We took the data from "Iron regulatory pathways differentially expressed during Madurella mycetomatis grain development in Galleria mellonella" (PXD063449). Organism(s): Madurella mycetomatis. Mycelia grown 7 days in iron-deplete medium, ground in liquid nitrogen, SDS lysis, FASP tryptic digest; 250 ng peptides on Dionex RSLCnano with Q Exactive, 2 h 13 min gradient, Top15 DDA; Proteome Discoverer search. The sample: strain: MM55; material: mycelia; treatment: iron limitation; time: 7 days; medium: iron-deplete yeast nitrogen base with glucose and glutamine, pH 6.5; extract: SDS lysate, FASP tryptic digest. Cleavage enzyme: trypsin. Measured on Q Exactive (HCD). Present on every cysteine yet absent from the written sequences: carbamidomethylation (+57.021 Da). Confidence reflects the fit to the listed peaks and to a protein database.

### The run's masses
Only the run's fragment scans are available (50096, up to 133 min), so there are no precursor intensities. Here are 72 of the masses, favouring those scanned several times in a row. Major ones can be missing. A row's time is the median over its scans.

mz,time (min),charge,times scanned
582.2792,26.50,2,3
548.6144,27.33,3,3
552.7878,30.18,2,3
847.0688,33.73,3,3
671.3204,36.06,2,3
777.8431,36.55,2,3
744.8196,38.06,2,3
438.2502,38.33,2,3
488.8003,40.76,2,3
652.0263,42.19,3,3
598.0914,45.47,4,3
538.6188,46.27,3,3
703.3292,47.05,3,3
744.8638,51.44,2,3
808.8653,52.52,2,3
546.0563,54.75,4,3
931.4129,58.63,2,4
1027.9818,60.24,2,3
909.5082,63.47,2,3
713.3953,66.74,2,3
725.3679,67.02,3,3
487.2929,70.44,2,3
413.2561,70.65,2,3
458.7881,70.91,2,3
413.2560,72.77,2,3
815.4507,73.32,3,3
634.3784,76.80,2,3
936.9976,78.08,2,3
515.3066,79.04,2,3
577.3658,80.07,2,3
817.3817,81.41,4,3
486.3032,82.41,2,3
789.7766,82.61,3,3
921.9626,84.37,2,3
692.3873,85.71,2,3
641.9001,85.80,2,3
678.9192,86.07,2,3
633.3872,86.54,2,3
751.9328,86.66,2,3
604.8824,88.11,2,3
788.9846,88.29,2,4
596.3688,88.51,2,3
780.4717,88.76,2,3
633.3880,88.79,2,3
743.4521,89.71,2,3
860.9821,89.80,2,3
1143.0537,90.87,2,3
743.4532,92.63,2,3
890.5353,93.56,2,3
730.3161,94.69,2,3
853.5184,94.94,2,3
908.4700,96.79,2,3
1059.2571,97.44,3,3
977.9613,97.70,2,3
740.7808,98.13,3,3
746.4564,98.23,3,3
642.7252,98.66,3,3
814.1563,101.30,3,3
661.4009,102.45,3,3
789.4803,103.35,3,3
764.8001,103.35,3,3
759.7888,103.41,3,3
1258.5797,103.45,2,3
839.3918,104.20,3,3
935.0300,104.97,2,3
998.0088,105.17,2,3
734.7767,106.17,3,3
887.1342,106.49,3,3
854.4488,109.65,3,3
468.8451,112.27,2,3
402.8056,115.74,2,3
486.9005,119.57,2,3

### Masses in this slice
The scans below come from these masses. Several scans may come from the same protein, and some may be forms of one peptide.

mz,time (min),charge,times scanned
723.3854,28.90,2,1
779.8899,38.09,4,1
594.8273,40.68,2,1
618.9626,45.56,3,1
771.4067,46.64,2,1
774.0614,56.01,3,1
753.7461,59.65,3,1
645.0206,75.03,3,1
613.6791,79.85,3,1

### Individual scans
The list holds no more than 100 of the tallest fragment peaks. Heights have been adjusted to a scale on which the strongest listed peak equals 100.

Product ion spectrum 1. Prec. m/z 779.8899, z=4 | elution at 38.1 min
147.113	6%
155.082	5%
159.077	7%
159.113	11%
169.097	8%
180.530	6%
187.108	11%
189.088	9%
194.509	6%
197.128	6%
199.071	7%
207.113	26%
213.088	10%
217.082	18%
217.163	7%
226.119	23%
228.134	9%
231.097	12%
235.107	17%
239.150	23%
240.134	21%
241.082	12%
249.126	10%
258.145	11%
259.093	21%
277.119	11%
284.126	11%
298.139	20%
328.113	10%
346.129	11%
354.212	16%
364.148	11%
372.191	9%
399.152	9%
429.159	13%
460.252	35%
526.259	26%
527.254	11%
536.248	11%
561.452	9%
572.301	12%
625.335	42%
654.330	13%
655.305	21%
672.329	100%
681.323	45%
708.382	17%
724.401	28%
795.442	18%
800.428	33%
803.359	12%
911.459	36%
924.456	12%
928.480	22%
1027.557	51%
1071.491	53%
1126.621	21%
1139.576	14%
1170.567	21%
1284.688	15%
Possible identities:
1) VSEETPQKGDVVASFEESAVVQKPDANQK | good, 90%
From: Lon protease homolog, mitochondrial (PIM1, A0A175W1N7)
Explained peaks:
| m/z | ion |
|---|---|
| 147.113 | y1 |
| 159.077 | internal-AS |
| 159.113 | a2 |
| 169.097 | b2-H2O |
| 187.108 | b2 |
| 189.088 | internal-SE-CO |
| 199.071 | internal-SE-H2O |
| 207.113 | internal-SF-CO |
| 213.088 | internal-PD |
| 217.082 | internal-SE |
| 226.119 | internal-PQ |
| 228.134 | internal-VQ |
| 231.097 | internal-ET |
| 235.107 | internal-SF |
| 241.082 | internal-EE-H2O |
| 258.145 | y2-NH3 |
| 259.093 | internal-EE |
| 277.119 | internal-FE |
| 284.126 | internal-PDA |
| 298.139 | b3-H2O |
| 354.212 | internal-PQK |
| 364.148 | internal-SFE |
| 372.191 | y3-NH3 |
| 460.252 | y4 |
| 526.259 | internal-PQKGD |
| 527.254 | b10-H2O++ |
| 536.248 | b10++ |
| 654.330 | y6-H2O |
| 655.305 | y6-NH3 |
| 672.329 | y6 |
| 800.428 | y7 |
| 911.459 | y8-NH3 |
| 924.456 | y17++ |
| 928.480 | y8 |
| 1027.557 | y9 |
| 1071.491 | b10 |
| 1126.621 | y10 |
| 1170.567 | b11 |
| 1284.688 | y12 |

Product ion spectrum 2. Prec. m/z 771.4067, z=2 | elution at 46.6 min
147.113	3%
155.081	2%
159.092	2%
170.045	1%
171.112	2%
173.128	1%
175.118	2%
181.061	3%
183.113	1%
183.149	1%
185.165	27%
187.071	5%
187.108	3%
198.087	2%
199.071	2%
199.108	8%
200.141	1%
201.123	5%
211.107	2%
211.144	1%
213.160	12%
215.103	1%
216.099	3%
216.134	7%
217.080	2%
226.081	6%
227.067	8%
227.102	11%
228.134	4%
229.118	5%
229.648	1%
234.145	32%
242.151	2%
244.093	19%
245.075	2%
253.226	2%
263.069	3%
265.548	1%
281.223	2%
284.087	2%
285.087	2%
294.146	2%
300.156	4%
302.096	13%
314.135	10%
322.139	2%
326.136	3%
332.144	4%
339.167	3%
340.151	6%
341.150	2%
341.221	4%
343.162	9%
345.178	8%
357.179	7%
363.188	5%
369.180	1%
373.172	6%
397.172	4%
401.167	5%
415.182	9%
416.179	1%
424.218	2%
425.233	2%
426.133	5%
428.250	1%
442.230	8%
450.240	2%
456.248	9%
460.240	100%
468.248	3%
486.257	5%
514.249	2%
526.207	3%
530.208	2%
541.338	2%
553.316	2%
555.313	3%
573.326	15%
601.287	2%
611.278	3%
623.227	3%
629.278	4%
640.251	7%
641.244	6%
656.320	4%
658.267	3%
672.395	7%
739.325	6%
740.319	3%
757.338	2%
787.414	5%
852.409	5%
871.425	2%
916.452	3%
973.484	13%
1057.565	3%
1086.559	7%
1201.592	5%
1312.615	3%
Possible identities:
1) IVQDLGEDVLPESK | firm, 99%
From: Lon protease homolog, mitochondrial (PIM1, A0A175W1N7)
Explained peaks:
| m/z | ion |
|---|---|
| 147.113 | y1 |
| 171.112 | internal-LG |
| 183.149 | internal-LP-CO |
| 185.165 | a2 |
| 187.071 | internal-GE |
| 187.108 | internal-DV-CO |
| 199.071 | internal-ES-H2O |
| 199.108 | internal-PE-CO |
| 200.141 | internal-VQ-CO |
| 201.123 | internal-DL-CO |
| 211.144 | internal-LP |
| 213.160 | b2 |
| 215.103 | internal-DV |
| 216.099 | internal-QD-CO |
| 216.134 | y2-H2O |
| 217.080 | internal-ES |
| 227.067 | internal-ED-H2O |
| 227.102 | internal-PE |
| 228.134 | internal-VQ |
| 229.118 | internal-DL |
| 234.145 | y2 |
| 244.093 | internal-QD |
| 245.075 | internal-ED |
| 284.087 | internal-GED-H2O |
| 300.156 | internal-LGE |
| 302.096 | internal-GED |
| 314.135 | internal-PES |
| 341.221 | b3 |
| 343.162 | internal-VQD |
| 345.178 | y3-H2O |
| 357.179 | internal-QDL |
| 363.188 | y3 |
| 401.167 | internal-GEDV |
| 415.182 | internal-DLGE |
| 428.250 | a4 |
| 442.230 | y4-H2O |
| 456.248 | b4 |
| 460.240 | y4 |
| 555.313 | y5-H2O |
| 573.326 | y5 |
| 656.320 | y12-H2O++ |
| 672.395 | y6 |
| 787.414 | y7 |
| 852.409 | b8-H2O |
| 916.452 | y8 |
| 973.484 | y9 |
| 1086.559 | y10 |
| 1201.592 | y11 |
| 1312.615 | y12-NH3 |

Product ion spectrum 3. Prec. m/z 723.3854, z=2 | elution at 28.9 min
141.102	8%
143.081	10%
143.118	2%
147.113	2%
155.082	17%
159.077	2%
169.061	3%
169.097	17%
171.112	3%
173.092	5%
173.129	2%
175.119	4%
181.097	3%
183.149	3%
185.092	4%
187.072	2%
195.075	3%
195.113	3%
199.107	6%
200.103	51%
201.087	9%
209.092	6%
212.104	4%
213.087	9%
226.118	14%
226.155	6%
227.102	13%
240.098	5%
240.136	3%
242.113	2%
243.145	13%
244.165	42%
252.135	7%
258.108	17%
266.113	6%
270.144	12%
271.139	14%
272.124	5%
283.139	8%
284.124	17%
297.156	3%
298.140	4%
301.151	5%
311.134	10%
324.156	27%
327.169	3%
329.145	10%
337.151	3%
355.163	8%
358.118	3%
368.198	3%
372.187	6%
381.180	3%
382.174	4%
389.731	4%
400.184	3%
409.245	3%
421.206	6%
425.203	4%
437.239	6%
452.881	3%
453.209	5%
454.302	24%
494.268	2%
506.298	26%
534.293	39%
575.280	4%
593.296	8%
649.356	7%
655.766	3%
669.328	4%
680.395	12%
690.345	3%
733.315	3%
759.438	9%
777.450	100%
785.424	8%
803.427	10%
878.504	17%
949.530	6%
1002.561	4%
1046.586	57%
Possible identities:
1) GAAAEPATPPEPIPK | firm, 99%
From: Lon protease homolog, mitochondrial (PIM1, A0A175W1N7)
Explained peaks:
| m/z | ion |
|---|---|
| 141.102 | internal-PA-CO |
| 143.081 | internal-AA |
| 147.113 | y1 |
| 155.082 | internal-AT-H2O |
| 169.097 | internal-PA |
| 171.112 | internal-TP-CO |
| 173.092 | internal-AT |
| 181.097 | internal-TP-H2O |
| 195.113 | internal-PP |
| 199.107 | internal-TP |
| 200.103 | b3 |
| 201.087 | internal-AE |
| 209.092 | internal-EP-H2O |
| 226.155 | y2-H2O |
| 227.102 | internal-EP |
| 243.145 | a4 |
| 244.165 | y2 |
| 252.135 | internal-PAT-H2O |
| 270.144 | internal-PAT |
| 271.139 | b4 |
| 272.124 | internal-AAE |
| 298.140 | internal-AEP |
| 324.156 | internal-PPE |
| 372.187 | a5 |
| 382.174 | b5-H2O |
| 400.184 | b5 |
| 421.206 | internal-PPEP |
| 425.203 | internal-TPPE |
| 437.239 | internal-PEPI |
| 454.302 | y4 |
| 534.293 | internal-PPEPI |
| 593.296 | internal-PATPPE |
| 669.328 | b8 |
| 680.395 | y6 |
| 759.438 | y7-H2O |
| 777.450 | y7 |
| 878.504 | y8 |
| 949.530 | y9 |
| 1046.586 | y10 |

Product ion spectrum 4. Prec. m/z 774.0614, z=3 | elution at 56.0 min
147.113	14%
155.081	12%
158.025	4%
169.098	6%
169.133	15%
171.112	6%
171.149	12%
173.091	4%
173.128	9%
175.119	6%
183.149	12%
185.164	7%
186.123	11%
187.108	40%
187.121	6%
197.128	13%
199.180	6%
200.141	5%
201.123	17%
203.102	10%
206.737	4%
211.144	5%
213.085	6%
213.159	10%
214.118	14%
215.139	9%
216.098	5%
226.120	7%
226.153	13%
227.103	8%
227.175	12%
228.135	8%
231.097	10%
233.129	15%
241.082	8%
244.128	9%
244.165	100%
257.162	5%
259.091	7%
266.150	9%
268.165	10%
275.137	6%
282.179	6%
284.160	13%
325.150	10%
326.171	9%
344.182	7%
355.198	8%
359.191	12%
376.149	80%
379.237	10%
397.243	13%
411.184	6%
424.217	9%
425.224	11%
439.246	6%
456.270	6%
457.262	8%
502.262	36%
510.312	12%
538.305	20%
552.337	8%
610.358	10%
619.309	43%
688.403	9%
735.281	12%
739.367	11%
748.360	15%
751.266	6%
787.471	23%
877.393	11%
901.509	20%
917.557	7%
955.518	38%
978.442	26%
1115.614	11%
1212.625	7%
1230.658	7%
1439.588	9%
Possible identities:
1) KYPVSLVNVDNLTEEPYDPK | firm, 99%
From: Lon protease homolog, mitochondrial (PIM1, A0A175W1N7)
Explained peaks:
| m/z | ion |
|---|---|
| 147.113 | y1 |
| 226.153 | y2-H2O |
| 244.165 | y2 |
| 266.150 | internal-PVS-H2O |
| 275.137 | b2-NH3 |
| 284.160 | internal-PVS |
| 326.171 | internal-LTE-H2O |
| 344.182 | internal-LTE |
| 359.191 | y3 |
| 376.149 | internal-PYD |
| 397.243 | internal-PVSL |
| 610.358 | internal-PVSLVN |
| 619.309 | y5 |
| 688.403 | b6 |
| 787.471 | b7 |
| 877.393 | y7 |
| 901.509 | b8 |
| 978.442 | y8 |
| 1115.614 | b10 |
| 1212.625 | b11-NH3 |

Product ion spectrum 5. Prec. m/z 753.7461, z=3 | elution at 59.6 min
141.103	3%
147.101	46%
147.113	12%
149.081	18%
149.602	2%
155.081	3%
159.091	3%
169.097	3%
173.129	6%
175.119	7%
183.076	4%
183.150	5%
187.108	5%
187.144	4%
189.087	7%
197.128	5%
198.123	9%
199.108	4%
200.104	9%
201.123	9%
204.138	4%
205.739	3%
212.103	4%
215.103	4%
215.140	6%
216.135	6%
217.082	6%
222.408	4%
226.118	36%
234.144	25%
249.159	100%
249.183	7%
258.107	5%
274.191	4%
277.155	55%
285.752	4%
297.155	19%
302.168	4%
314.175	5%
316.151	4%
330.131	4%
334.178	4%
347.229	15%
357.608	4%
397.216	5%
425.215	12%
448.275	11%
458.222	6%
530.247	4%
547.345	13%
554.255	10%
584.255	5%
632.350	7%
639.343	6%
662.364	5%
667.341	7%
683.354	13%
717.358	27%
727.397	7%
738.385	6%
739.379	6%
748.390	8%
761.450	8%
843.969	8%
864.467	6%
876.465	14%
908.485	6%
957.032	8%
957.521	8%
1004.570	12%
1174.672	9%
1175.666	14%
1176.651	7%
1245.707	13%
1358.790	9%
Possible identities:
1) YLAPQAQELAGLKDVDVTLSK | firm, 99%
From: Lon protease homolog, mitochondrial (PIM1, A0A175W1N7)
Explained peaks:
| m/z | ion |
|---|---|
| 141.103 | internal-AP-CO |
| 147.113 | y1 |
| 169.097 | internal-AP |
| 173.129 | internal-VT-CO |
| 187.108 | internal-DV-CO |
| 187.144 | internal-TL-CO |
| 197.128 | internal-TL-H2O |
| 198.123 | internal-PQ-CO |
| 200.104 | internal-QA |
| 201.123 | internal-VT |
| 215.103 | internal-DV |
| 215.140 | internal-TL |
| 216.135 | y2-H2O |
| 226.118 | internal-PQ |
| 234.144 | y2 |
| 249.159 | a2 |
| 258.107 | internal-QE |
| 277.155 | b2 |
| 297.155 | internal-APQ |
| 316.151 | internal-DVT |
| 330.131 | internal-DVD |
| 347.229 | y3 |
| 425.215 | internal-PQAQ |
| 448.275 | y4 |
| 458.222 | internal-KDVD |
| 547.345 | y5 |
| 554.255 | internal-PQAQE |
| 662.364 | y6 |
| 667.341 | internal-PQAQEL |
| 761.450 | y7 |
| 843.969 | y16++ |
| 876.465 | y8 |
| 1004.570 | y9 |
| 1174.672 | y11 |
| 1175.666 | y11 isotope |
| 1245.707 | y12 |
| 1358.790 | y13 |

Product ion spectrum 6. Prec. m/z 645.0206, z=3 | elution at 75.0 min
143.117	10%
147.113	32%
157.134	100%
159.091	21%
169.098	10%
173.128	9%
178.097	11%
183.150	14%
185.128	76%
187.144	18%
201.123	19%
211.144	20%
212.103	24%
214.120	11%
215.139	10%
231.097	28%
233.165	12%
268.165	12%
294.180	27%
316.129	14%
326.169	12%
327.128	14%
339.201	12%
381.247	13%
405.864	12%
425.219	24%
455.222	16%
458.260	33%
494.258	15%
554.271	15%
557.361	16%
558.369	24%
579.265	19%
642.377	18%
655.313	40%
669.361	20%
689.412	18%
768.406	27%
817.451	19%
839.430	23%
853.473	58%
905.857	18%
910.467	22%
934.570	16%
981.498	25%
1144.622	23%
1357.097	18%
Possible identities:
1) AITIKDPNVAAAITEMFK | firm, 99%
From: Lon protease homolog, mitochondrial (PIM1, A0A175W1N7)
Explained peaks:
| m/z | ion |
|---|---|
| 147.113 | y1 |
| 157.134 | a2 |
| 185.128 | b2 |
| 187.144 | internal-IT-CO |
| 212.103 | internal-PN |
| 215.139 | internal-IT |
| 231.097 | internal-TE |
| 268.165 | b3-H2O |
| 294.180 | y2 |
| 327.128 | internal-DPN |
| 381.247 | b4-H2O |
| 425.219 | y3 |
| 455.222 | internal-KDPN |
| 458.260 | internal-TIKD |
| 554.271 | y4 |
| 642.377 | b6 |
| 655.313 | y5 |
| 839.430 | y7 |
| 853.473 | b8 |
| 910.467 | y8 |
| 981.498 | y9 |

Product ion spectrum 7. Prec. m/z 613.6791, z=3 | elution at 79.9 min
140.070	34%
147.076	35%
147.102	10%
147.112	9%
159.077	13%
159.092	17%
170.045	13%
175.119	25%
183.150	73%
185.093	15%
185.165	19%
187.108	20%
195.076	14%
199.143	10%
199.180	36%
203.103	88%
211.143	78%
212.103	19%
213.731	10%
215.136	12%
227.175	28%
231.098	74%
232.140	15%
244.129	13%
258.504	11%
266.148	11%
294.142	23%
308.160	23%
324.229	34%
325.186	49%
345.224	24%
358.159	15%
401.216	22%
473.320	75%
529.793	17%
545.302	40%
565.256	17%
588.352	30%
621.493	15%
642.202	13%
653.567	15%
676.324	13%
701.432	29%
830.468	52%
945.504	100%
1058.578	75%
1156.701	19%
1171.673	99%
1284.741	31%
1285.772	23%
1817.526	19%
Possible identities:
1) TENPLILIDEIDKIGR | firm, 99%
From: Lon protease homolog, mitochondrial (PIM1, A0A175W1N7)
Explained peaks:
| m/z | ion |
|---|---|
| 175.119 | y1 |
| 183.150 | internal-PL-CO |
| 199.180 | internal-LI-CO |
| 203.103 | a2 |
| 211.143 | internal-PL |
| 212.103 | internal-NP |
| 227.175 | internal-LI |
| 231.098 | b2 |
| 232.140 | y2 |
| 244.129 | internal-DK |
| 324.229 | internal-PLI |
| 325.186 | internal-NPL |
| 345.224 | y3 |
| 358.159 | internal-IDE |
| 473.320 | y4 |
| 529.793 | y9++ |
| 588.352 | y5 |
| 701.432 | y6 |
| 830.468 | y7 |
| 945.504 | y8 |
| 1058.578 | y9 |
| 1171.673 | y10 |
| 1284.741 | y11 |

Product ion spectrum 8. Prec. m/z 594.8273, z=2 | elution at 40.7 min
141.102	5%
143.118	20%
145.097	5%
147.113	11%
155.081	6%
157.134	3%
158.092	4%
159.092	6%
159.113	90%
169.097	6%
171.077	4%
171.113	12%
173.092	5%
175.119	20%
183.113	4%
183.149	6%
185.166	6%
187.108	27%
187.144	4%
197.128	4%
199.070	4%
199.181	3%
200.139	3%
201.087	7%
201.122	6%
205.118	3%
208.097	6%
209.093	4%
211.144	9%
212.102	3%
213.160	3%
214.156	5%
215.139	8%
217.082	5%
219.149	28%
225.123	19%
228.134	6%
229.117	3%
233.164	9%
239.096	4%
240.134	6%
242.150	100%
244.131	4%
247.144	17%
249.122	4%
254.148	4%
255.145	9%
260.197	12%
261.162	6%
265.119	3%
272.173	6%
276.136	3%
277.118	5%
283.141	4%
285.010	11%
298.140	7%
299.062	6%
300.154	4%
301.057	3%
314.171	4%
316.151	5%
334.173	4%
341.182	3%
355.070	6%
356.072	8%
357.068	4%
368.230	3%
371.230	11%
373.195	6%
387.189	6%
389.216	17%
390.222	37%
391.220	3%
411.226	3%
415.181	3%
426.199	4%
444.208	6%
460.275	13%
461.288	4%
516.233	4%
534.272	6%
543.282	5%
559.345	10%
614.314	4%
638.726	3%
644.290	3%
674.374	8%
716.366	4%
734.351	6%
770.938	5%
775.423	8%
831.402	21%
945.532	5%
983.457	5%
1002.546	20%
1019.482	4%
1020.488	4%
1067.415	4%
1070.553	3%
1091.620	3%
Possible identities:
1) SVGGLTDVAEIK | firm, 99%
From: Lon protease homolog, mitochondrial (PIM1, A0A175W1N7)
Explained peaks:
| m/z | ion |
|---|---|
| 147.113 | y1 |
| 159.113 | a2 |
| 169.097 | b2-H2O |
| 187.108 | b2 |
| 228.134 | internal-GGL |
| 244.131 | b3 |
| 260.197 | y2 |
| 283.141 | b4-H2O |
| 298.140 | internal-TDV-H2O |
| 300.154 | internal-VAE |
| 314.171 | internal-AEI |
| 316.151 | internal-TDV |
| 371.230 | y3-H2O |
| 387.189 | internal-GLTD |
| 415.181 | internal-DVAE |
| 460.275 | y4 |
| 559.345 | y5 |
| 674.374 | y6 |
| 775.423 | y7 |
| 945.532 | y9 |
| 1002.546 | y10 |

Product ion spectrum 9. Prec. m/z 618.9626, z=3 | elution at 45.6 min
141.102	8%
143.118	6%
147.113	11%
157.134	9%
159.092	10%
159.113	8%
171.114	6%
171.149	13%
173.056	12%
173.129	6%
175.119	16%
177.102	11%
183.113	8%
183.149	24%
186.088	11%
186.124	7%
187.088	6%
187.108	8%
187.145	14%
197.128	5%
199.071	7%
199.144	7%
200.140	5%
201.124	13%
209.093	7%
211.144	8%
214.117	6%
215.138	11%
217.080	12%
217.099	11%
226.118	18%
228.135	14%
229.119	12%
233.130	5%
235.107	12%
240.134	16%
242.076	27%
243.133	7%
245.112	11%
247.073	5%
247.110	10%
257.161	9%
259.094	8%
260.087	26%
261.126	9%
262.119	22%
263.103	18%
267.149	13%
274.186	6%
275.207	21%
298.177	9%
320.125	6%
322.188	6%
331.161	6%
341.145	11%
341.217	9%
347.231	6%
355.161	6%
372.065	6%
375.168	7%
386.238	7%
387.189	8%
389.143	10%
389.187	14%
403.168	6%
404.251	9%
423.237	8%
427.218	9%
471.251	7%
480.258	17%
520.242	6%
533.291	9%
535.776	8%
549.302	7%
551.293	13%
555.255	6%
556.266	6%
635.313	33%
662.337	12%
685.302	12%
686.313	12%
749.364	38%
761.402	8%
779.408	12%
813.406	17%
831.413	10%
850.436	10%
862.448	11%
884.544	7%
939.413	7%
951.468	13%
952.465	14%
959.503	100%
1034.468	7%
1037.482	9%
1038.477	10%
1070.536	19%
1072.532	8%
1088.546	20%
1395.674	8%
Possible identities:
1) GGFFDGSVEPLSEEEKK | firm, 99%
From: Lon protease homolog, mitochondrial (PIM1, A0A175W1N7)
Explained peaks:
| m/z | ion |
|---|---|
| 147.113 | y1 |
| 242.076 | internal-DGS-H2O |
| 260.087 | internal-DGS |
| 262.119 | b3 |
| 267.149 | y4++ |
| 275.207 | y2 |
| 298.177 | internal-PLS |
| 320.125 | internal-FDG |
| 386.238 | y3-H2O |
| 387.189 | internal-EEK |
| 404.251 | y3 |
| 427.218 | internal-EPLS |
| 471.251 | y8-H2O++ |
| 480.258 | y8++ |
| 533.291 | y4 |
| 535.776 | y9-H2O++ |
| 662.337 | y5 |
| 685.302 | internal-PLSEEE |
| 749.364 | y6 |
| 862.448 | y7 |
| 959.503 | y8 |
| 1070.536 | y9-H2O |
| 1088.546 | y9 |

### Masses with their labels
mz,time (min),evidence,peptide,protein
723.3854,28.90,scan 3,GAAAEPATPPEPIPK,PIM1
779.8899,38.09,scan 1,VSEETPQKGDVVASFEESAVVQKPDANQK,PIM1
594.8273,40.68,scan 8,SVGGLTDVAEIK,PIM1
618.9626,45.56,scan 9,GGFFDGSVEPLSEEEKK,PIM1
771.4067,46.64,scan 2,IVQDLGEDVLPESK,PIM1
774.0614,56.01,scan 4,KYPVSLVNVDNLTEEPYDPK,PIM1
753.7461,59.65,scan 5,YLAPQAQELAGLKDVDVTLSK,PIM1
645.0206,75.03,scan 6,AITIKDPNVAAAITEMFK,PIM1
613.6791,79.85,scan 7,TENPLILIDEIDKIGR,PIM1

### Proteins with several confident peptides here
- Scans 1, 2, 3, 4, 5, 6, 7, 8 and 9: 9 peptides of Lon protease homolog, mitochondrial (PIM1, A0A175W1N7). These scans cover residues 70-86, 184-201, 279-322, 332-351, 616-627, 650-665, 741-761 and 795-808 of its 1092 residues.